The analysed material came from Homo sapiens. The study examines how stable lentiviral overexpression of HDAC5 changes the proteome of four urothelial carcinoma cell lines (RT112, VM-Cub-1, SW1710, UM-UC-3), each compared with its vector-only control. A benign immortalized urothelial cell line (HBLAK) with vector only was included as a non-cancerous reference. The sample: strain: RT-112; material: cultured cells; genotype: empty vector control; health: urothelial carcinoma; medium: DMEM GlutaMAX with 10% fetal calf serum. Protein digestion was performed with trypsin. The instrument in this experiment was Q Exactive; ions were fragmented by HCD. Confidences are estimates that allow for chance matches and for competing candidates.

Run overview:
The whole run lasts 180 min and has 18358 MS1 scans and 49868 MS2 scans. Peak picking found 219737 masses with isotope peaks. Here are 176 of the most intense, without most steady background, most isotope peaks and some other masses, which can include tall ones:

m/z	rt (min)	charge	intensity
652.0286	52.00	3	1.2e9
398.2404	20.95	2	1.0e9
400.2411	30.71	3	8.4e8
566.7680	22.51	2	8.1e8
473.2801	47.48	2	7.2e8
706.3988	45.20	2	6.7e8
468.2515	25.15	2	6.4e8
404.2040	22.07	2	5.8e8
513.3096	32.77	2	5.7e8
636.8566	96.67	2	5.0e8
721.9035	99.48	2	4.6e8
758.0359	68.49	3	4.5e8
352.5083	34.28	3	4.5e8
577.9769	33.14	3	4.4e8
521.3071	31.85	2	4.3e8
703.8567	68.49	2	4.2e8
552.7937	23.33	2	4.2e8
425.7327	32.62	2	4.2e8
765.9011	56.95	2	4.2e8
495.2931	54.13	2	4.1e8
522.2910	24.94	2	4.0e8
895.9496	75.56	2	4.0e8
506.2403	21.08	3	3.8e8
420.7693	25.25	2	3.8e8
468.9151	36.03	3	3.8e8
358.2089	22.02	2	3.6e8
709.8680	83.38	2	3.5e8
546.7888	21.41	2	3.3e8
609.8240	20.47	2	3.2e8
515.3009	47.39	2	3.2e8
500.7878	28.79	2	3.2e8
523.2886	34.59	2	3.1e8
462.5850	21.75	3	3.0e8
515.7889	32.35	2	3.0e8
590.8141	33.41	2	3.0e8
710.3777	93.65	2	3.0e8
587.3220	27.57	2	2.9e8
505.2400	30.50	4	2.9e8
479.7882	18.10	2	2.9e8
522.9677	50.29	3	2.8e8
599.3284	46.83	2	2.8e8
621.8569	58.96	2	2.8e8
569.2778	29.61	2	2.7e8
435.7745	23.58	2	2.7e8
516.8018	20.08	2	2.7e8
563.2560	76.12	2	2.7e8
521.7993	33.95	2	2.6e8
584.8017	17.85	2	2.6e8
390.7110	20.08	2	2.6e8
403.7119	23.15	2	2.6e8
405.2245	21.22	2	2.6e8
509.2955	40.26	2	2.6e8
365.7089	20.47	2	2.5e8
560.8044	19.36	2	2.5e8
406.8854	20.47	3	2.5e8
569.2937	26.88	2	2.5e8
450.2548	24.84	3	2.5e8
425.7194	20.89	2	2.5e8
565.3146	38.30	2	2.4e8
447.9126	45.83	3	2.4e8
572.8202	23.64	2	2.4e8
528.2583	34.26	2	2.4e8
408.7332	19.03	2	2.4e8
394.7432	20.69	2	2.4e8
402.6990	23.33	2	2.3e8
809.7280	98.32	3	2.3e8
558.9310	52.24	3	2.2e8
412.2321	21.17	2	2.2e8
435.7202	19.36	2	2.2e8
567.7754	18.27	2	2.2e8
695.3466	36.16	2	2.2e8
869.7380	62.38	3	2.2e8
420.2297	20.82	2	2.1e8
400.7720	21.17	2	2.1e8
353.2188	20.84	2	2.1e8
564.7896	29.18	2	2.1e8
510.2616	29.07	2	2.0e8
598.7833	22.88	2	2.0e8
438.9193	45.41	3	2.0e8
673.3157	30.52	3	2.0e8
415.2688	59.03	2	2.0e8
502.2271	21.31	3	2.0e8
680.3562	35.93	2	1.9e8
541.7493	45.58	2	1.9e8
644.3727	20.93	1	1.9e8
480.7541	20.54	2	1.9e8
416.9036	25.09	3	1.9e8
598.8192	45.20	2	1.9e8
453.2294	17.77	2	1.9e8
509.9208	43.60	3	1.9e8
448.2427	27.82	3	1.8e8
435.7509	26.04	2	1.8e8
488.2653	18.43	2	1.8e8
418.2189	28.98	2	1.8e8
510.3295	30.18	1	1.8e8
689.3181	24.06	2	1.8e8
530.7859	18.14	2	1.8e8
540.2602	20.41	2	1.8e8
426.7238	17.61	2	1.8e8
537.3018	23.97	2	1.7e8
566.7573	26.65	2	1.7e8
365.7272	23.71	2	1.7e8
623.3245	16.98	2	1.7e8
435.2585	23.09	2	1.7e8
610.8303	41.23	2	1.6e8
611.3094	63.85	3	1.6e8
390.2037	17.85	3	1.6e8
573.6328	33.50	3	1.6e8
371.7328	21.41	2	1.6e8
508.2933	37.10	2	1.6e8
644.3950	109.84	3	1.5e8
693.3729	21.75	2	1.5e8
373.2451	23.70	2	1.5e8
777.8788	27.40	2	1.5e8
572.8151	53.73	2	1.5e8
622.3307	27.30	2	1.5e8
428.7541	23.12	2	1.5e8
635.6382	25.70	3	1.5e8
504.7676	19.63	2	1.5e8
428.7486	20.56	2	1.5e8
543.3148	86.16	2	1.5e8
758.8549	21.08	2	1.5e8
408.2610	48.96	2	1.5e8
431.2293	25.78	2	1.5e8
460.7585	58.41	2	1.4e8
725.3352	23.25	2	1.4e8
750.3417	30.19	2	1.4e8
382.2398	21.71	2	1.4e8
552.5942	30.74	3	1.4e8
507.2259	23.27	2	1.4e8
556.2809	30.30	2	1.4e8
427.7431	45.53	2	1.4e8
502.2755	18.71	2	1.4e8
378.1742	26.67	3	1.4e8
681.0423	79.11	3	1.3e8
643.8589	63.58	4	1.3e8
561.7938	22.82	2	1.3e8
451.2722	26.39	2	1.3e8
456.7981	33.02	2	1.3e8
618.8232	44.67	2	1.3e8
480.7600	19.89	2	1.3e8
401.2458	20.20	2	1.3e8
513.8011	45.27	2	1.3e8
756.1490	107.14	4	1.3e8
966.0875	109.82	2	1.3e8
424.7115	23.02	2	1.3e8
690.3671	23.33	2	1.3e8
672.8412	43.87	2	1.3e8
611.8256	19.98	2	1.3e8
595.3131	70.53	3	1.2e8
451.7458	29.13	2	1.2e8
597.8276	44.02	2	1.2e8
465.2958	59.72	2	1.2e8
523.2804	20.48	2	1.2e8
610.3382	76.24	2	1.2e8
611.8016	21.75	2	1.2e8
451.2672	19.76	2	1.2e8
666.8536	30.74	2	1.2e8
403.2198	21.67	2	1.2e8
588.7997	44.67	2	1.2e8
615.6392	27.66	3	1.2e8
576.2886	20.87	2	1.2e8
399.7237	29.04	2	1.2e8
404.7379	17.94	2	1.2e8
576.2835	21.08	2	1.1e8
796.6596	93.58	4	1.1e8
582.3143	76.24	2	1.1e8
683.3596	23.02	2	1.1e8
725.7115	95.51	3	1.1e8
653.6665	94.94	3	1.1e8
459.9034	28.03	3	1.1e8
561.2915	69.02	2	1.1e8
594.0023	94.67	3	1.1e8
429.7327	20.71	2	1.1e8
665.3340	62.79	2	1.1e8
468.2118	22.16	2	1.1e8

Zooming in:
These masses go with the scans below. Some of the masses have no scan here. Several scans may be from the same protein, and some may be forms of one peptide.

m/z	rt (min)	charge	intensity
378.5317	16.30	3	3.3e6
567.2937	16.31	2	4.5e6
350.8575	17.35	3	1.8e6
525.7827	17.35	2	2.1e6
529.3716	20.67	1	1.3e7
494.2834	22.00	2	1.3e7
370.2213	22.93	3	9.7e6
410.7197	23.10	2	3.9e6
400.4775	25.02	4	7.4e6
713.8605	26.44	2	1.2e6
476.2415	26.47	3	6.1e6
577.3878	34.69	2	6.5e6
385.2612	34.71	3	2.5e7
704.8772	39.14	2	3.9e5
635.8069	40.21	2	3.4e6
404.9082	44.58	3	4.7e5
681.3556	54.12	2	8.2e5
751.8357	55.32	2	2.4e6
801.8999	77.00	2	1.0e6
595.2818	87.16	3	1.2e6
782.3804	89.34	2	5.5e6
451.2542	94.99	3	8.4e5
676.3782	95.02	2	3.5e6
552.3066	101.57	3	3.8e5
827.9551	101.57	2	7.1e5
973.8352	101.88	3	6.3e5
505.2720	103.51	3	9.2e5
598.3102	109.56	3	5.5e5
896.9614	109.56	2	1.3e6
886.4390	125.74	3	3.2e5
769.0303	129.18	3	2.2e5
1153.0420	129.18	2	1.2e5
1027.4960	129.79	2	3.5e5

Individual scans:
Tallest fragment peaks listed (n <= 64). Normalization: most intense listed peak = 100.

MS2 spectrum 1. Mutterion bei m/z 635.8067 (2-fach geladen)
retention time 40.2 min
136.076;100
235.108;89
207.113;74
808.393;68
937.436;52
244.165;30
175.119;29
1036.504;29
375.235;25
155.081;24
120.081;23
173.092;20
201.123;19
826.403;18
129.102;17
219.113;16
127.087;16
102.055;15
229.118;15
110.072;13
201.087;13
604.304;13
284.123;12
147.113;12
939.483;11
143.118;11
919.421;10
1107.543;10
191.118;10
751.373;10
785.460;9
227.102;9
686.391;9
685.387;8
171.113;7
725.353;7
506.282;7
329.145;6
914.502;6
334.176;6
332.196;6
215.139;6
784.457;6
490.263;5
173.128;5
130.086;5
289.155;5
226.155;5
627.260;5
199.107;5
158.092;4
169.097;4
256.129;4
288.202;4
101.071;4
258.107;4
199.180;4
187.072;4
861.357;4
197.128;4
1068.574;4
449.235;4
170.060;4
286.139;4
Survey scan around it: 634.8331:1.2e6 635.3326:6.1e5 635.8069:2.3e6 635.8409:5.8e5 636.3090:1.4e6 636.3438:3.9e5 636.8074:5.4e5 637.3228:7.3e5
Best hit: YAVEGFNDSLR
Confidence in the match: high, 99%
Peak annotations:
ion	m/z
Imm-Y	136.08
b(2)	235.11
a(2)	207.11
y(7)	808.39
y(8)	937.44
y(1)	175.12
y(9)	1036.50
y(3)	375.24
Imm-F	120.08
internal SL	201.12
Imm-E	102.06
internal VE	229.12
y(5)	604.30
internal AV-CO	143.12
y(8)-H2O	919.42
y(10)	1107.54
y(6)	751.37
internal AV	171.11
b(3)	334.18
y(4)	490.26
internal SL-CO	173.13
y(1)-NH3	158.09
y(2)	288.20
internal EG	187.07
internal VEG	286.14

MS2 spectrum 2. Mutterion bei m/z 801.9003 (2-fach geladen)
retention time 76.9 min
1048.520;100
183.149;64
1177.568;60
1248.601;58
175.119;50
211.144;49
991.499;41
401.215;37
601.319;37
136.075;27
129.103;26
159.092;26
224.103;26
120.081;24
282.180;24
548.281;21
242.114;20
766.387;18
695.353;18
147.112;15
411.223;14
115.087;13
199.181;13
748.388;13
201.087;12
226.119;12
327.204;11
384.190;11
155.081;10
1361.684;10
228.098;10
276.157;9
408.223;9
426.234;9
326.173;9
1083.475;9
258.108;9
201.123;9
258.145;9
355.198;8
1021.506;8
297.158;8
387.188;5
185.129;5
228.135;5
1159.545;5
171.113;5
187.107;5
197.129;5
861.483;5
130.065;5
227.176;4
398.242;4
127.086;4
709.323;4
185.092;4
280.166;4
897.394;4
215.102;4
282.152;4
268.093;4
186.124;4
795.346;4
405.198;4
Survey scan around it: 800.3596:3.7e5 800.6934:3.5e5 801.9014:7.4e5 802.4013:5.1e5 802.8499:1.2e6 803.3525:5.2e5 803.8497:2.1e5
Best hit: GSPLAEGPQAFFPER
Confidence in the match: high, 99%
Peak annotations:
ion	m/z
y(9)	1048.52
internal PL-CO	183.15
y(10)	1177.57
y(11)	1248.60
y(1)	175.12
internal PL	211.14
y(8)	991.50
y(3)	401.22
b(3)-H2O	224.10
Imm-F	120.08
internal PLA	282.18
y(4)	548.28
b(3)	242.11
y(6)	766.39
y(5)	695.35
internal PLAE	411.22
internal AE	201.09
internal PQ	226.12
a(4)	327.20
y(3)-NH3	384.19
internal GP	155.08
y(12)	1361.68
b(5)-H2O	408.22
b(5)	426.23
internal AEG	258.11
b(4)	355.20
internal PQA	297.16
internal LA	185.13
y(10)-H2O	1159.55
a(5)	398.24
internal GP-CO	127.09
internal SP	185.09

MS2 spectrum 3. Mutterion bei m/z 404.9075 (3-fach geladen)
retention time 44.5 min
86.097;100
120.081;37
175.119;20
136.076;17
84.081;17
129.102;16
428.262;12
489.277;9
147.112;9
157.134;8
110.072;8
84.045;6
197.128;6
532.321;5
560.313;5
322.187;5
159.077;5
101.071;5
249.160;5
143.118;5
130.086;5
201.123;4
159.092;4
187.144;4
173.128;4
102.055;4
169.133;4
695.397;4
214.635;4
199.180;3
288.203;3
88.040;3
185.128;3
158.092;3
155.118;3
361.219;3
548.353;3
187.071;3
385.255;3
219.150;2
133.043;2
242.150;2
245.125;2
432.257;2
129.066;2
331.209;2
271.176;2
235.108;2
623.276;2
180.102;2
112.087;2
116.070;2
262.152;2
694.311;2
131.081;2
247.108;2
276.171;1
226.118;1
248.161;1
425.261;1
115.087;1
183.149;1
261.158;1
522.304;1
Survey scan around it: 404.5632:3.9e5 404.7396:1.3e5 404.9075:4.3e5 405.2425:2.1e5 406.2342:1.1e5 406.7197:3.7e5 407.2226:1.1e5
Best hit: QLLAGGIAGAVSR
Confidence in the match: high, 99%
Peak annotations:
ion	m/z
Imm-L/I	86.10
y(1)	175.12
y(5)	489.28
Imm-Q-NH3	84.05
y(6)	560.31
a(1)	101.07
y(1)-NH3	158.09
y(3)	361.22
b(2)	242.15
y(2)-NH3	245.13
y(4)	432.26
Imm-R-NH3	112.09
y(2)	262.15
b(6)-H2O	522.30

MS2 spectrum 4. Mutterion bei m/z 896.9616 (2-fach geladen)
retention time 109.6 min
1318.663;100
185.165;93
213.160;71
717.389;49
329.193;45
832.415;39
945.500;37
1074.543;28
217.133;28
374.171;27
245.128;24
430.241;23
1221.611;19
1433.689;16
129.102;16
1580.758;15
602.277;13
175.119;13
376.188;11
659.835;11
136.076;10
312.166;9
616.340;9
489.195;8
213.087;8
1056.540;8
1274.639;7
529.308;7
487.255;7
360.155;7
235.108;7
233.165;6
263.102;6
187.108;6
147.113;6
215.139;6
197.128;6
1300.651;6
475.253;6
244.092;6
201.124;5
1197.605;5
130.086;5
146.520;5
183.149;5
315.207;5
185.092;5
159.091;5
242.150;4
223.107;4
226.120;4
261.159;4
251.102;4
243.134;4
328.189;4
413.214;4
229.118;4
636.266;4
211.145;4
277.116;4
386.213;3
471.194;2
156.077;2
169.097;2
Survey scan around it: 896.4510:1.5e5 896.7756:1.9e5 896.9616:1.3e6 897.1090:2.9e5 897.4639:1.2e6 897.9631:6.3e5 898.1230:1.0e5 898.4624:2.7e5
Best hit: VLFDPFELDTSVTPGR
Confidence in the match: high, 99%
Peak annotations:
ion	m/z
y(12)	1318.66
a(2)	185.17
b(2)	213.16
y(7)	717.39
y(3)	329.19
y(8)	832.42
y(9)	945.50
y(10)	1074.54
internal PF-CO	217.13
internal PFE	374.17
internal PF	245.13
y(4)	430.24
y(11)	1221.61
y(13)	1433.69
y(14)	1580.76
internal PFELD	602.28
y(1)	175.12
internal LFD	376.19
y(12) 2+	659.84
y(3)-NH3	312.17
y(6)	616.34
internal DPFE	489.20
internal DP	213.09
y(10)-H2O	1056.54
y(5)	529.31
internal PFEL	487.26
internal FDP	360.16
internal FD-CO	235.11
internal LF-CO	233.17
internal FD	263.10
internal SV	187.11
internal EL-CO	215.14
y(12)-H2O	1300.65
b(4)	475.25
internal VT	201.12
internal DP-CO	185.09
internal LF	261.16
internal EL	243.13
y(4)-NH3	413.21
internal LD	229.12
internal FE	277.12
internal SV-H2O	169.10

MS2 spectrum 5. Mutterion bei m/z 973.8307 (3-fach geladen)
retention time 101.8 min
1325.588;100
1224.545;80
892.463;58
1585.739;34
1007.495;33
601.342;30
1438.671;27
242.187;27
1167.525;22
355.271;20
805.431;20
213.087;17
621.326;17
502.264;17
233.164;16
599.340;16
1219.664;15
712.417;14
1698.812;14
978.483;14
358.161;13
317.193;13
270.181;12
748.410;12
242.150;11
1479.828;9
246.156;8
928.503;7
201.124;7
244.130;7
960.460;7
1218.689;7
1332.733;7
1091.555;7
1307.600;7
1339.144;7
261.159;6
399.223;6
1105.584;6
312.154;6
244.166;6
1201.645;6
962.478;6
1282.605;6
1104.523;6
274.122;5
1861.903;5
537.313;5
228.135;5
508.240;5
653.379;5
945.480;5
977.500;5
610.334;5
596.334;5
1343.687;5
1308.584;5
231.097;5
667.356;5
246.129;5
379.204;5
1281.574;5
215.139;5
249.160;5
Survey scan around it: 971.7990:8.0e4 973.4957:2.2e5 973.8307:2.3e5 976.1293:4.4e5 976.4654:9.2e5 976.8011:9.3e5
Best hit: LKIEDITDKYIFITGC(+57.02)DSGFGNLAAR with an M+2 precursor
Confidence in the match: high, 99%
Peak annotations:
ion	m/z
y(13)	1325.59
y(12)	1224.55
y(9)	892.46
y(15)	1585.74
y(10)	1007.50
y(6)	601.34
y(14)	1438.67
b(2)	242.19
y(11)	1167.53
b(3)	355.27
y(8)	805.43
internal IF-CO	233.16
b(5)	599.34
b(10)	1219.66
b(6)	712.42
y(16)	1698.81
internal IED	358.16
y(3)	317.19
y(7)	748.41
b(12)	1479.83
y(2)	246.16
b(8)	928.50
internal DK	244.13
b(11)	1332.73
internal IF	261.16
b(10)-H2O	1201.65
y(17)	1861.90
internal NL	228.14
internal TDKY	508.24
b(10) 2+	610.33
internal IT	215.14

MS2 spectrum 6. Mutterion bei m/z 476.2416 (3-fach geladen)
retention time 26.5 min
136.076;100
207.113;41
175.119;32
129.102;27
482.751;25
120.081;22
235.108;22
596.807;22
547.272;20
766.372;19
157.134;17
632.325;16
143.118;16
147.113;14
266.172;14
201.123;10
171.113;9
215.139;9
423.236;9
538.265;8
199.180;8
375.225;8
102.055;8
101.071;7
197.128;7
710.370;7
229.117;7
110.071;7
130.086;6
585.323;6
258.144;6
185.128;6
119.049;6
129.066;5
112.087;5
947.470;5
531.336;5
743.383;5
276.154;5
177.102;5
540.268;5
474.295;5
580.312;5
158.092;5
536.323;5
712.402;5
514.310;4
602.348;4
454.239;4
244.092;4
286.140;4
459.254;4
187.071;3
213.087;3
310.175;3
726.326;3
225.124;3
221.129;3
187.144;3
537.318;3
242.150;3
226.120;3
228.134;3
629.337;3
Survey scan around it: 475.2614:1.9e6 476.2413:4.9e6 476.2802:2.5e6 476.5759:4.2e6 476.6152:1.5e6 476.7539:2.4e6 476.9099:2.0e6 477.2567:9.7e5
Relative to scan 1, the neutral mass is about 156.10 Da heavier. The peaks in common include scan 1's b(2) and y(1). Shifted by that mass: that scan's y(3) to 531.34 (y(4) here).
Best hit: YAVEGFNDSLRR
Confidence in the match: high, 99%
Peak annotations:
ion	m/z
Imm-Y	136.08
a(2)	207.11
y(1)	175.12
y(8) 2+	482.75
Imm-F	120.08
b(2)	235.11
y(10) 2+	596.81
y(9) 2+	547.27
y(11) 2+	632.33
internal AV-CO	143.12
y(4) 2+	266.17
internal SL	201.12
internal AV	171.11
y(9)-H2O 2+	538.27
Imm-E	102.06
internal VE	229.12
Imm-R-NH3	112.09
y(8)-NH3	947.47
y(4)	531.34
y(6)-NH3	743.38
y(1)-NH3	158.09
y(4)-NH3	514.31
y(7) 2+	454.24
internal VEG	286.14
internal EG	187.07
y(5)-NH3	629.34

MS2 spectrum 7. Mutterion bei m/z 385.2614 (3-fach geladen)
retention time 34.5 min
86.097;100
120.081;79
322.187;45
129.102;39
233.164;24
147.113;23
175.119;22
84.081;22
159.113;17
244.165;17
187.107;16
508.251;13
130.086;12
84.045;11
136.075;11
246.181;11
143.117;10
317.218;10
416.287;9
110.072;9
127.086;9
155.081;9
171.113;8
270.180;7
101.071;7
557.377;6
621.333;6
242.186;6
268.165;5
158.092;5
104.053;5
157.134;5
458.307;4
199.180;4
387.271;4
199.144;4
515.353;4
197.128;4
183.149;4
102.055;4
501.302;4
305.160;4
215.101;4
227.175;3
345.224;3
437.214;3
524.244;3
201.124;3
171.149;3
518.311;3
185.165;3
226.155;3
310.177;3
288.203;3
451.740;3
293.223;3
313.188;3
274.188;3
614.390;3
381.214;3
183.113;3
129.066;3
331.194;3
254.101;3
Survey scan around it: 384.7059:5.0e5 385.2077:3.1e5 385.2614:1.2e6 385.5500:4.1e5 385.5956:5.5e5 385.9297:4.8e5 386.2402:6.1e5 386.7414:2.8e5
Best hit: LKVGLQVVAVK
Confidence in the match: high, 99%
Peak annotations:
ion	m/z
Imm-L/I	86.10
y(1)-H2O	129.10
y(1)	147.11
Imm-K-NH3	84.08
y(3) 2+	159.11
y(1)-NH3	130.09
Imm-Q-NH3	84.05
y(2)	246.18
y(3)	317.22
y(4)	416.29
internal VGL	270.18
Imm-Q	101.07
b(2)	242.19
y(5)	515.35

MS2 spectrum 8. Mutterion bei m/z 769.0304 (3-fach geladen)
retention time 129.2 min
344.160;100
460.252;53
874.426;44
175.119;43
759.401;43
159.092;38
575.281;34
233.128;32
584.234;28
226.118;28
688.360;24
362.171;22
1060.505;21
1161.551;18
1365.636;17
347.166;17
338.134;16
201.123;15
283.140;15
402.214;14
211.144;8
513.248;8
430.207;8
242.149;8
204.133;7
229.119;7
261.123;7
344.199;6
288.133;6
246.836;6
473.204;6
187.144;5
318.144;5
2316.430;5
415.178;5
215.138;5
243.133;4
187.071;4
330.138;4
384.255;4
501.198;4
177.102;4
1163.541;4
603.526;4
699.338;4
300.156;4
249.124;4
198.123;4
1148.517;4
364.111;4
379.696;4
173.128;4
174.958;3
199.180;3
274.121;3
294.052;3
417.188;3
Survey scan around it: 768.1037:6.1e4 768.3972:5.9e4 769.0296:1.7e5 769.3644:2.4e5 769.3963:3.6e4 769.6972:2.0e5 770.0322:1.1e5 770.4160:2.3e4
Best hit: (-17.03)-QEPYTLPQGFTWDALDLGDR
Confidence in the match: high, 99%
Peak annotations:
ion	m/z
internal PYT-H2O	344.16
y(4)	460.25
y(8)	874.43
y(1)	175.12
y(7)	759.40
Imm-W	159.09
y(5)	575.28
internal PY-CO	233.13
b(5)-H2O	584.23
internal PQ	226.12
y(6)	688.36
internal PYT	362.17
y(9)	1060.51
y(10)	1161.55
y(12)	1365.64
y(3)	347.17
b(3)	338.13
internal LD-CO	201.12
internal PQG	283.14
internal LP	211.14
internal PQGF	430.21
internal LD	229.12
internal PY	261.12
internal TW	288.13
a(4)	473.20
internal TL-CO	187.14
internal TL	215.14
internal DA	187.07
y(3)-NH3	330.14
b(4)	501.20
internal DAL	300.16
internal FT	249.12
internal PQ-CO	198.12

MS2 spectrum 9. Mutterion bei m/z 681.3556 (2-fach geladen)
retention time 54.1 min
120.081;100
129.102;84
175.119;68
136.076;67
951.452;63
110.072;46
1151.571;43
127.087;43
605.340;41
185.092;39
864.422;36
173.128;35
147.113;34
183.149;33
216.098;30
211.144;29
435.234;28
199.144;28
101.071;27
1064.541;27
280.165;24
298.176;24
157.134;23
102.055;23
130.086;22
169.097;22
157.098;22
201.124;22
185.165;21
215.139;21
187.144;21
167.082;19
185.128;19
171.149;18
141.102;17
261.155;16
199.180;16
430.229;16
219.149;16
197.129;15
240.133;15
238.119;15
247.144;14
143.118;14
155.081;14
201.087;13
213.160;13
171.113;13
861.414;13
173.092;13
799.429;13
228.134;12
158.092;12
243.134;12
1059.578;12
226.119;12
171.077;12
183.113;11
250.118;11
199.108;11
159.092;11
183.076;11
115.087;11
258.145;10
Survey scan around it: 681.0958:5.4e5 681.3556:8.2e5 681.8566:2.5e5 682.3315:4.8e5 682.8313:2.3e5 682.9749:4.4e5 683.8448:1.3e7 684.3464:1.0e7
Best hit: LPSLSGSDGIPYR
Confidence in the match: high, 99%
Peak annotations:
ion	m/z
y(1)	175.12
Imm-Y	136.08
y(9)	951.45
y(11)	1151.57
y(5)	605.34
y(8)	864.42
a(2)	183.15
b(2)	211.14
y(3)	435.23
y(10)	1064.54
b(3)-H2O	280.17
b(3)	298.18
internal LSG-H2O	240.13
y(1)-NH3	158.09
internal LSG	258.15

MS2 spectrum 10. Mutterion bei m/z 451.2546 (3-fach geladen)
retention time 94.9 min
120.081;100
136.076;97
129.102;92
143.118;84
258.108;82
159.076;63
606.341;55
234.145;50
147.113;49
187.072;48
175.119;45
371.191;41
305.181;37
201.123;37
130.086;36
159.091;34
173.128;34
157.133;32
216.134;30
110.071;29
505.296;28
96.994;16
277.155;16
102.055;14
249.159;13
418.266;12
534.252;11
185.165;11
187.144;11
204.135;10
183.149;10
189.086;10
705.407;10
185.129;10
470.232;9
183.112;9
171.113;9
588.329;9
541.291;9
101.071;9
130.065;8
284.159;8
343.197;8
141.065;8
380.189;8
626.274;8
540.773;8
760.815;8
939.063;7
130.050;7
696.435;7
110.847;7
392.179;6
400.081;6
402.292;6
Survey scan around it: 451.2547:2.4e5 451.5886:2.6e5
Best hit: DAAIYLVTSLASK
Confidence in the match: high, 99%
Peak annotations:
ion	m/z
Imm-Y	136.08
y(1)-H2O	129.10
b(3)	258.11
a(2)	159.08
y(6)	606.34
y(2)	234.15
y(1)	147.11
b(2)	187.07
b(4)	371.19
y(3)	305.18
y(4)-NH3 2+	201.12
y(1)-NH3	130.09
internal AI-CO	157.13
y(2)-H2O	216.13
y(5)	505.30
internal IY	277.16
internal IY-CO	249.16
y(4)	418.27
b(5)	534.25
internal TS	189.09
y(7)	705.41
internal AI	185.13
y(6)-H2O	588.33
a(4)	343.20

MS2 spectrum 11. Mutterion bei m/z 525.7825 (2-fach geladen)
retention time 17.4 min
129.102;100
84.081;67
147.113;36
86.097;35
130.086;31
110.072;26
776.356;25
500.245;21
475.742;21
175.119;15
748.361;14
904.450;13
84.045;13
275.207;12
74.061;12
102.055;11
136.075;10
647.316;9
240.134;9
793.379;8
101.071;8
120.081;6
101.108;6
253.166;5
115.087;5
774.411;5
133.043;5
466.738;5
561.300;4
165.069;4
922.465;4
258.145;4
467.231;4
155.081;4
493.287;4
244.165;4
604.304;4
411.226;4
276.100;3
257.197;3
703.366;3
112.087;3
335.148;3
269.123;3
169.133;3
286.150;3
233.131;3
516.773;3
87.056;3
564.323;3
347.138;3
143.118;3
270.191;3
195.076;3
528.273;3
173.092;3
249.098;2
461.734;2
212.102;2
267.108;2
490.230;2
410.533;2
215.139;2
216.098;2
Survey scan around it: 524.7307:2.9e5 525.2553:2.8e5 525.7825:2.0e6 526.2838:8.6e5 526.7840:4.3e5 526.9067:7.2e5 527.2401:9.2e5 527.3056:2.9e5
Best hit: LRDDFEKK
Confidence in the match: high, 99%
Peak annotations:
ion	m/z
y(1)-H2O	129.10
Imm-K-NH3	84.08
y(1)	147.11
Imm-L/I	86.10
y(1)-NH3	130.09
b(6)	776.36
b(4)	500.25
a(6)	748.36
b(7)	904.45
Imm-E-H2O	84.05
y(2)	275.21
Imm-E	102.06
b(5)	647.32
Imm-F	120.08
Imm-K	101.11
b(2)-NH3	253.17
y(2)-H2O	257.20
Imm-R-NH3	112.09
precursor-H2O 2+	516.77
b(2)	270.19

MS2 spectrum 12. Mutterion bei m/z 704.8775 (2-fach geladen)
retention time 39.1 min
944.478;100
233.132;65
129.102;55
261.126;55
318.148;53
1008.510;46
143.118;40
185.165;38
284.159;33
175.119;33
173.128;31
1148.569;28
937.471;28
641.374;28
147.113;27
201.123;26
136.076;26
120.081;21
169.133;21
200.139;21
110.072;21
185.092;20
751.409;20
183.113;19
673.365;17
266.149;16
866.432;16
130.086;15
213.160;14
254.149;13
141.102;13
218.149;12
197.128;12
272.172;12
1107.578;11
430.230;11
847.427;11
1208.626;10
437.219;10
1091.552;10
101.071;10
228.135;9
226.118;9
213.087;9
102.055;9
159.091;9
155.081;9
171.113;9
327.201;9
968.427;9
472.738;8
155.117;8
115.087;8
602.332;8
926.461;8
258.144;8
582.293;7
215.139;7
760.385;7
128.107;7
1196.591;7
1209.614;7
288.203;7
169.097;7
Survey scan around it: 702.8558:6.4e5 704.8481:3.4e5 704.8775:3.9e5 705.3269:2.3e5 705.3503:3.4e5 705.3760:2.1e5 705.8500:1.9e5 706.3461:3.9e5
Best hit: VTTVAADQSFTIR
Confidence in the match: high, 99%
Peak annotations:
ion	m/z
y(9)	1008.51
b(3)-H2O	284.16
y(1)	175.12
a(2)	173.13
y(8)	937.47
b(2)	201.12
Imm-F	120.08
y(6)	751.41
b(2)-H2O	183.11
y(7)	866.43
y(10)	1107.58
y(11)	1208.63
Imm-Q	101.07
y(2)	288.20

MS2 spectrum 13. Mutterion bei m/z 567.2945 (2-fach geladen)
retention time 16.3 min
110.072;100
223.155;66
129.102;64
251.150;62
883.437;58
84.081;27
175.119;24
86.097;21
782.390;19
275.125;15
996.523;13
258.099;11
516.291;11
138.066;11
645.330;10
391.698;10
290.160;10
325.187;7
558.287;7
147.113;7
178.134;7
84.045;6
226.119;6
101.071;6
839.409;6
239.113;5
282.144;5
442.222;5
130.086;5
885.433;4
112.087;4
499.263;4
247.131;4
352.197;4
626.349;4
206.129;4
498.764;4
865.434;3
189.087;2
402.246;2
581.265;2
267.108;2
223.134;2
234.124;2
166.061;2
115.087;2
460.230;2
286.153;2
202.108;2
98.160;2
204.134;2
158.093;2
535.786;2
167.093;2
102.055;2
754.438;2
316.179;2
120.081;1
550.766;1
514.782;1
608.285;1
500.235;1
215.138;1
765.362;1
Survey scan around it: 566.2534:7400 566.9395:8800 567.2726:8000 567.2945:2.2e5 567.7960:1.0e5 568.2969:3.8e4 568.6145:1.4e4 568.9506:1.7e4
Best hit: HLTHENVQR
Confidence in the match: high, 99%
Peak annotations:
ion	m/z
Imm-H	110.07
a(2)	223.16
b(2)	251.15
y(7)	883.44
y(1)	175.12
Imm-L/I	86.10
y(6)	782.39
y(8)	996.52
y(4)	516.29
y(5)	645.33
y(6) 2+	391.70
precursor-H2O 2+	558.29
Imm-E-H2O	84.05
Imm-Q	101.07
internal TH	239.11
y(7) 2+	442.22
Imm-R-NH3	112.09
y(4)-NH3	499.26
b(3)	352.20
y(8) 2+	498.76
y(7)-H2O	865.43
y(3)	402.25
internal HE	267.11
y(2)-NH3	286.15
y(1)-NH3	158.09
Imm-E	102.06
internal LT	215.14
y(6)-NH3	765.36

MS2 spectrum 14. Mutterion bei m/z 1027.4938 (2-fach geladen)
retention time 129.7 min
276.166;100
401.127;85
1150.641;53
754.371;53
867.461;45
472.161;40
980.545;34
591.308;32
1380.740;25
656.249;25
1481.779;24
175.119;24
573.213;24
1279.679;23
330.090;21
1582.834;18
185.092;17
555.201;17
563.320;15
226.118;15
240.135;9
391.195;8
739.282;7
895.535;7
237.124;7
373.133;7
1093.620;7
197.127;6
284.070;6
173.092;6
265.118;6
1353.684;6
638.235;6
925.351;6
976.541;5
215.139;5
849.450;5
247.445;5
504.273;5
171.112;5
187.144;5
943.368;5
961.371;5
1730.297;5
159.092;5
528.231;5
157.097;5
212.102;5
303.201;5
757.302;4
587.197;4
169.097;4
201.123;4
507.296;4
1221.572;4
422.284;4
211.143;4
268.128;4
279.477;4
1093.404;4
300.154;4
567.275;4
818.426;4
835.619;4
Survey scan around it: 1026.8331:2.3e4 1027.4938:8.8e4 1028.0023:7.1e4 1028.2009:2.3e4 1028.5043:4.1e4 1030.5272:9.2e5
Best hit: C(+39.99)WAATTTEGLLIYSLDTR
Confidence in the match: medium, 75%
Not ruled out: none of these - very low, 25%
Peak annotations:
ion	m/z
y(2)	276.17
b(3)	401.13
y(10)	1150.64
y(6)	754.37
y(7)	867.46
b(4)	472.16
y(8)	980.55
y(5)	591.31
y(12)	1380.74
b(6)-H2O	656.25
y(13)	1481.78
y(1)	175.12
b(5)	573.21
y(11)	1279.68
b(2)	330.09
y(14)	1582.83
b(5)-H2O	555.20
y(3)	391.20
a(3)	373.13
y(9)	1093.62
internal AT	173.09
y(7)-H2O	849.45
y(4)	504.27
internal GL	171.11
b(9)-H2O	943.37
b(9)	961.37
Imm-W	159.09
b(7)-H2O	757.30
internal SL	201.12
internal EGL	300.15
y(15)-H2O 2+	818.43

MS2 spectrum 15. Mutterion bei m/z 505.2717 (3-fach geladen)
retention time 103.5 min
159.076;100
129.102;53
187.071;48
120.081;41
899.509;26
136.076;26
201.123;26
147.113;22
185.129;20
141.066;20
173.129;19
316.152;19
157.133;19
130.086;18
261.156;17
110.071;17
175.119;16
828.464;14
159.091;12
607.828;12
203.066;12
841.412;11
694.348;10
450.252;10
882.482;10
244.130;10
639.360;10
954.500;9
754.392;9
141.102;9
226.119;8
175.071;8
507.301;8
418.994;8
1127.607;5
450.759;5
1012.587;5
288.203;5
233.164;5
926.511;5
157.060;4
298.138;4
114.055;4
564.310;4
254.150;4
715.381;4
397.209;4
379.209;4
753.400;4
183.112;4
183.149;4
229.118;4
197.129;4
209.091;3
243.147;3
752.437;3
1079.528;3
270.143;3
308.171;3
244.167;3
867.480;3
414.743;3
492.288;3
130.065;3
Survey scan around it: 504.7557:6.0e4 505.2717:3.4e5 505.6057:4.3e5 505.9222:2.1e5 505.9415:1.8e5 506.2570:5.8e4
Best hit: DALSDLALH(+57.02)FLNK
Confidence in the match: medium, 70%
Not ruled out: none of these - very low, 30%
Peak annotations:
ion	m/z
a(2)	159.08
y(1)-H2O	129.10
b(2)	187.07
Imm-F	120.08
y(7)	899.51
internal LS	201.12
y(1)	147.11
internal AL	185.13
internal LS-CO	173.13
internal AL-CO	157.13
y(1)-NH3	130.09
y(2)	261.16
Imm-H	110.07
y(6)	828.46
y(10) 2+	607.83
internal SD	203.07
y(7) 2+	450.25
y(7)-NH3	882.48
y(2)-NH3	244.13
internal SD-CO	175.07
y(9)	1127.61
y(8)	1012.59
y(9) 2+	564.31
y(5)	715.38
internal ALH(+57.02)	379.21
internal LS-H2O	183.11
internal DL	229.12
internal LH(+57.02)	308.17
y(6) 2+	414.74
internal LALH(+57.02)	492.29

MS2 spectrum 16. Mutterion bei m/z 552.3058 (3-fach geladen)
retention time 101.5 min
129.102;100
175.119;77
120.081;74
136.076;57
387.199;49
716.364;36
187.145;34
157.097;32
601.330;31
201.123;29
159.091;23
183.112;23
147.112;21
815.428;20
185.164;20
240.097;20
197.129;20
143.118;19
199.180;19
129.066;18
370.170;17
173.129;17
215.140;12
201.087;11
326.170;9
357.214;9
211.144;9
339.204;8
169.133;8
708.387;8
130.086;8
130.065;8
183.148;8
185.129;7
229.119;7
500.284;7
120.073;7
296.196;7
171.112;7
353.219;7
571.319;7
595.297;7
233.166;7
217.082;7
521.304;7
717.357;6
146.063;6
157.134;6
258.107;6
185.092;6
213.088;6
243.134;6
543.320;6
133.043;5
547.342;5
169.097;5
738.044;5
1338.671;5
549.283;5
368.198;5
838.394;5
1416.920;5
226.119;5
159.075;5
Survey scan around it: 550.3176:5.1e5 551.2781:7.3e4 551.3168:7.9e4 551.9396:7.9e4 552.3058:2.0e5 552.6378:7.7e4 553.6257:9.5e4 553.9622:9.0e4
Best hit: GVVTIEQIVDTLPDR
Confidence in the match: high, 99%
Peak annotations:
ion	m/z
a(2)	129.10
y(1)	175.12
y(3)	387.20
y(6)	716.36
b(2)	157.10
y(5)	601.33
y(7)	815.43
y(3)-NH3	370.17
internal LPD	326.17
b(4)	357.21
b(4)-H2O	339.20
y(4)	500.28

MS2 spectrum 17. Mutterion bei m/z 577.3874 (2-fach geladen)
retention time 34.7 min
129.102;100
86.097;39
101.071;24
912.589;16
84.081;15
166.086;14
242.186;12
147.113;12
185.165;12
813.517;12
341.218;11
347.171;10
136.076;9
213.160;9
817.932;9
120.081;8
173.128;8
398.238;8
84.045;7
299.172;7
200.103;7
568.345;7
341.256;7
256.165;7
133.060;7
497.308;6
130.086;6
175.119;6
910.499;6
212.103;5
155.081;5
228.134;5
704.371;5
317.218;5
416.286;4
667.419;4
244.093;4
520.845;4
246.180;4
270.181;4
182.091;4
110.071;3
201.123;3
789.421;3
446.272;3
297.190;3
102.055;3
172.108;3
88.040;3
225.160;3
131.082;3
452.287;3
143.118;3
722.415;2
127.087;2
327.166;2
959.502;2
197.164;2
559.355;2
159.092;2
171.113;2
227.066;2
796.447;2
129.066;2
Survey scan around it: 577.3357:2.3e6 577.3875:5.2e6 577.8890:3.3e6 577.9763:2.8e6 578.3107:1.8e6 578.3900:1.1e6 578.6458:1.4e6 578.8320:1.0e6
Same neutral mass as scan 7, in a different charge state and at about the same time. Recurring here: scan 7's b(2), y(1), y(2), y(3) and y(4).
Best hit: LKVGLQVVAVK
Confidence in the match: high, 99%
Peak annotations:
ion	m/z
y(1)-H2O	129.10
Imm-L/I	86.10
Imm-Q	101.07
y(9)	912.59
Imm-K-NH3	84.08
b(2)	242.19
y(1)	147.11
y(8)	813.52
internal LQV	341.22
internal VGLQ	398.24
Imm-Q-NH3	84.05
internal GLQ	299.17
b(3)	341.26
y(1)-NH3	130.09
y(3)	317.22
y(4)	416.29
y(10) 2+	520.85
y(2)	246.18
internal VGL	270.18
b(2)-NH3	225.16

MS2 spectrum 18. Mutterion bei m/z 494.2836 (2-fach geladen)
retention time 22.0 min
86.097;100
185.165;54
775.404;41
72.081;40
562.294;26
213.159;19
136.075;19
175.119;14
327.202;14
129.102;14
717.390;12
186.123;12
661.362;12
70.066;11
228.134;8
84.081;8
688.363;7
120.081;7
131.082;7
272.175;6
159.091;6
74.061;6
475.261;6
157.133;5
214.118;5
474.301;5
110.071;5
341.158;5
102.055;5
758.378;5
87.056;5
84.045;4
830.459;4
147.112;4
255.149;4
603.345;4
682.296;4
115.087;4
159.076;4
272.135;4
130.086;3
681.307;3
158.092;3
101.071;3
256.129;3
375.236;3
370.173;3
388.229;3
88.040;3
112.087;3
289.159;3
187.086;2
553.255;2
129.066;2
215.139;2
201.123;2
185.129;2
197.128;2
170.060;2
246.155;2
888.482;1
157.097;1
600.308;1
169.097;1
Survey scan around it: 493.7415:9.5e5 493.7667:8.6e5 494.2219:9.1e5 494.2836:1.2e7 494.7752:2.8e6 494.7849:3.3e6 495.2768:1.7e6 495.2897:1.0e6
Best hit: VINVSSVGGR
Confidence in the match: high, 99%
Peak annotations:
ion	m/z
Imm-L/I	86.10
a(2)	185.17
y(8)	775.40
Imm-V	72.08
y(6)	562.29
b(2)	213.16
y(1)	175.12
b(3)	327.20
internal VG-CO	129.10
internal NV-CO	186.12
y(7)	661.36
internal IN	228.13
y(5)	475.26
internal NV	214.12
y(8)-NH3	758.38
Imm-N	87.06
y(3)-NH3	272.14
y(1)-NH3	158.09
y(4)	388.23
Imm-R-NH3	112.09
y(3)	289.16
y(9)	888.48
internal VG	157.10
Probable second peptide in the scan: SAINEVVTR (2+), giving b(2) 159.08, y(3) 375.24, y(4) 474.30, y(5) 603.35, y(6) 717.39

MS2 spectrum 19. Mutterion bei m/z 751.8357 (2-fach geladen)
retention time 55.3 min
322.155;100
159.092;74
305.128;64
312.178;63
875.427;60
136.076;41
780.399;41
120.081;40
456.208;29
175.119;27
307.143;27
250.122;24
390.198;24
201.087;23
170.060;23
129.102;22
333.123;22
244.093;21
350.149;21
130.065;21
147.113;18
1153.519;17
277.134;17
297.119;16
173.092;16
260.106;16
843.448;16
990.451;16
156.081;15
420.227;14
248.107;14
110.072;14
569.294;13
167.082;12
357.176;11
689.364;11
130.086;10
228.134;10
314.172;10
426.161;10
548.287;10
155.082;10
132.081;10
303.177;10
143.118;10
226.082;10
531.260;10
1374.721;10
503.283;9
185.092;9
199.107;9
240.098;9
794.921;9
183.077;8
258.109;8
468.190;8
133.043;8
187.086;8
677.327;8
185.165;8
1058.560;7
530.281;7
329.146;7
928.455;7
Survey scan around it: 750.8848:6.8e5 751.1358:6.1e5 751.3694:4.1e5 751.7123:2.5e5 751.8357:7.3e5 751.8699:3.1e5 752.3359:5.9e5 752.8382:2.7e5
Best hit: WYYDPTEQIC(+57.02)K
Confidence in the match: high, 99%
Peak annotations:
ion	m/z
a(2)	322.16
Imm-W	159.09
y(7)	875.43
Imm-Y	136.08
internal PTEQ	456.21
y(2)	307.14
y(1)-H2O	129.10
b(2)	350.15
y(1)	147.11
y(9)	1153.52
y(8)	990.45
y(3)	420.23
internal PTEQI	569.29
y(1)-NH3	130.09
y(4)	548.29
y(4)-NH3	531.26
Imm-C(cam)	133.04
y(5)	677.33
Probable second peptide in the scan: EANELQQWINEK (2+), giving b(2) 201.09, y(3) 390.20, y(4) 503.28, y(5) 689.36, y(8) 1058.56

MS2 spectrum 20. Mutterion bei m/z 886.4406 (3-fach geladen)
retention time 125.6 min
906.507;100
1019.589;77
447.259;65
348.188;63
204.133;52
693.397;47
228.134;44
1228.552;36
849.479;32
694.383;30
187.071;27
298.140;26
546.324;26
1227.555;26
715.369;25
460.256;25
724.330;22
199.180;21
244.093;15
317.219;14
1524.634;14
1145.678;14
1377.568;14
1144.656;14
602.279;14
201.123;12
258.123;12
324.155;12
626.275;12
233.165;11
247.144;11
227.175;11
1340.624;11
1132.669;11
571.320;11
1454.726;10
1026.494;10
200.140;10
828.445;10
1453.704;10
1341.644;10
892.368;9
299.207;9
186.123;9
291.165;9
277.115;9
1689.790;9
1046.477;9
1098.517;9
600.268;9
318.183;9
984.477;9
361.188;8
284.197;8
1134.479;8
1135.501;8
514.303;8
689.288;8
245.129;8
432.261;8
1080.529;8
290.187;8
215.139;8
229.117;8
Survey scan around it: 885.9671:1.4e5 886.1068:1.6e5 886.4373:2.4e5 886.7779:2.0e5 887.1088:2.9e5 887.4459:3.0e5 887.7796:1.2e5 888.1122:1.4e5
Best hit: AWN(+0.98)GGFSGNLEGEGFILGGVFVVGSGK with an M+1 precursor
Confidence in the match: medium, 70%
Not ruled out: AWNGGFSGN(+0.98)LEGEGFILGGVFVVGSGK with an M+1 precursor - very low, 20%
Peak annotations, taking the likeliest candidate:
ion	m/z
y(10)	906.51
y(11)	1019.59
y(5)	447.26
y(4)	348.19
y(2)	204.13
y(7)	693.40
internal NL	228.13
y(9)	849.48
internal EG	187.07
y(6)	546.32
internal IL-CO	199.18
internal GEG	244.09
b(15)	1524.63
b(14)	1377.57
b(2)	258.12
internal VF	247.14
internal IL	227.18
y(12)	1132.67
internal NL-CO	200.14
b(9)	892.37
y(2)-H2O	186.12
y(3)	291.17
internal GFI	318.18
internal GGVF	361.19
internal ILG	284.20
b(11)	1134.48

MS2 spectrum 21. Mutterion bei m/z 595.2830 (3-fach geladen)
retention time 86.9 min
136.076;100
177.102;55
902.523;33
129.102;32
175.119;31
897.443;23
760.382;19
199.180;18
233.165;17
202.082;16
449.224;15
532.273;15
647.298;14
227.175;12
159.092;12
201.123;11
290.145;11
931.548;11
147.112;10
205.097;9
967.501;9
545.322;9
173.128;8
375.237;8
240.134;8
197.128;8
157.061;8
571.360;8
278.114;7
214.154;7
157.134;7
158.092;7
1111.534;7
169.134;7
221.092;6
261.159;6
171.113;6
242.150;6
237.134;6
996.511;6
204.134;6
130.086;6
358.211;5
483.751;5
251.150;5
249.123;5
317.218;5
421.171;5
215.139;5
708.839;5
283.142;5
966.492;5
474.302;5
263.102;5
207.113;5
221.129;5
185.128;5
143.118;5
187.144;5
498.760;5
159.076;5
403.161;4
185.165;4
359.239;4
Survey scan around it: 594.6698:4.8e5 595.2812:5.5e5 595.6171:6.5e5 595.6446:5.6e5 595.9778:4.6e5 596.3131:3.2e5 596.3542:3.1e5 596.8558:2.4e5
Best hit: GFYGTFDVHLDLEDR
Confidence in the match: high, 99%
Peak annotations:
ion	m/z
Imm-Y	136.08
a(2)	177.10
y(1)	175.12
y(7)	897.44
y(6)	760.38
y(7) 2+	449.22
y(4)	532.27
y(5)	647.30
y(2)	290.15
b(2)	205.10
y(1)-NH3	158.09
y(9)	1111.53
internal YG	221.09
internal VH	237.13
y(8)	996.51
internal HL	251.15
internal TF	249.12
internal GTFD	421.17
y(12) 2+	708.84
internal FD	263.10
internal TF-CO	221.13
y(8) 2+	498.76
internal GT	159.08

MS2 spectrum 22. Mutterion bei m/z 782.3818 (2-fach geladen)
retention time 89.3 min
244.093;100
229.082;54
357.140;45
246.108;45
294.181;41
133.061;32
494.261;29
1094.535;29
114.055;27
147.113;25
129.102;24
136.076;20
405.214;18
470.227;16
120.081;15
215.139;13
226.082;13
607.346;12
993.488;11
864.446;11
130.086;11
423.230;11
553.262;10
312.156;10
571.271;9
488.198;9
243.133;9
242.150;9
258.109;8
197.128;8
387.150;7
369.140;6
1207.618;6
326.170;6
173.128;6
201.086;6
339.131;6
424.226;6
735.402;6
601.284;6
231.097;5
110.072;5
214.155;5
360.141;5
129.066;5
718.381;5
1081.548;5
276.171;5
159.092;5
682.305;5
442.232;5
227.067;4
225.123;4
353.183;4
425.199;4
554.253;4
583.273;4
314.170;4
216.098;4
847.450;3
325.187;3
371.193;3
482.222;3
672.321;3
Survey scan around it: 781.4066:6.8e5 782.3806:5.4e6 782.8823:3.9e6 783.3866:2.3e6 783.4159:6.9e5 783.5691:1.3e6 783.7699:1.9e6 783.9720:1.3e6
Best hit: (+42.01)-ADQLTEEQIAEFK
Confidence in the match: high, 99%
Peak annotations:
ion	m/z
internal DQ	244.09
b(2)	229.08
b(3)	357.14
y(2)	294.18
y(4)	494.26
y(9)	1094.54
b(1)	114.06
y(1)	147.11
y(1)-H2O	129.10
y(3)-H2O	405.21
b(4)	470.23
Imm-F	120.08
internal LT	215.14
y(5)	607.35
y(8)	993.49
y(7)	864.45
y(1)-NH3	130.09
b(5)-H2O	553.26
b(5)	571.27
internal TEEQ	488.20
internal QL	242.15
internal EQ	258.11
internal LT-H2O	197.13
internal EEQ	387.15
internal EEQ-H2O	369.14
y(10)	1207.62
a(2)	201.09
b(3)-H2O	339.13
y(6)	735.40
internal TE	231.10
internal QL-CO	214.16
internal TEE	360.14
y(6)-NH3	718.38
y(2)-H2O	276.17
b(6)-H2O	682.31
a(4)	442.23
internal EQI-H2O	353.18
internal IAE	314.17
internal DQ-CO	216.10
internal EQI	371.19

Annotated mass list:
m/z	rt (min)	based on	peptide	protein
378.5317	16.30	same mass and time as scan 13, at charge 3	HLTHENVQR	SF3A3
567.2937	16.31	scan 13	HLTHENVQR	SF3A3
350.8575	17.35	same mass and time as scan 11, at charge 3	LRDDFEKK	THRAP3
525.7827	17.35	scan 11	LRDDFEKK	THRAP3
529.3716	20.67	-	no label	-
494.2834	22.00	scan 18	VINVSSVGGR	DHRS9
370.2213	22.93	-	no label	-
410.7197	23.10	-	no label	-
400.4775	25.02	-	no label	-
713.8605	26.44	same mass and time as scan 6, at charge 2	YAVEGFNDSLRR	DHRS9
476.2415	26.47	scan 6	YAVEGFNDSLRR	DHRS9
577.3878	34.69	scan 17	LKVGLQVVAVK	HSPD1
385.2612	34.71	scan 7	LKVGLQVVAVK	HSPD1
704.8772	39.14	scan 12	VTTVAADQSFTIR	EPHA1
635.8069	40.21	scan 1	YAVEGFNDSLR	DHRS9
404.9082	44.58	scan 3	QLLAGGIAGAVSR	SLC25A24
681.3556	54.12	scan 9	LPSLSGSDGIPYR	EPHA1
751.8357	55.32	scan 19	WYYDPTEQIC(+57.02)K	SPINT1
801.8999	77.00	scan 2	GSPLAEGPQAFFPER	PPP1R13L
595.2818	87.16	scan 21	GFYGTFDVHLDLEDR	SPTLC1
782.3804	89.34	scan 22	(+42.01)-ADQLTEEQIAEFK	CALM1
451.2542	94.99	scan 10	DAAIYLVTSLASK	CSE1L
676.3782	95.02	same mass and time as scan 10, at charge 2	DAAIYLVTSLASK	CSE1L
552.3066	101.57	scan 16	GVVTIEQIVDTLPDR	ALOX5
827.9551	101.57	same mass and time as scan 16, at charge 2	GVVTIEQIVDTLPDR	ALOX5
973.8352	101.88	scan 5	LKIEDITDKYIFITGC(+57.02)DSGFGNLAAR with an M+2 precursor	DHRS9
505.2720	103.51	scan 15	DALSDLALH(+57.02)FLNK (uncertain)	CCT4, if the peptide is right
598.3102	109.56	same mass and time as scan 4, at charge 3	VLFDPFELDTSVTPGR	PWP2
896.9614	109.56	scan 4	VLFDPFELDTSVTPGR	PWP2
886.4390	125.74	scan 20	AWN(+0.98)GGFSGNLEGEGFILGGVFVVGSGK with an M+1 precursor (uncertain)	PRXL2A
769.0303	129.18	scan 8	(-17.03)-QEPYTLPQGFTWDALDLGDR	NMT1
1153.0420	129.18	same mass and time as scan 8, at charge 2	(-17.03)-QEPYTLPQGFTWDALDLGDR	NMT1
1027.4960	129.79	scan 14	C(+39.99)WAATTTEGLLIYSLDTR (uncertain)	PWP2, if the peptide is right

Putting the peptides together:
- Scans 1, 5, 6 and 18: 4 peptides of Dehydrogenase/reductase SDR family member 9 (DHRS9, Q9BPW9). These scans cover residues 22-47, 159-168 and 181-192 of its 319 residues.
- Scans 9 and 12: 2 peptides of Ephrin type-A receptor 1 (EPHA1, P21709). These scans cover residues 145-157 and 904-916 of its 976 residues.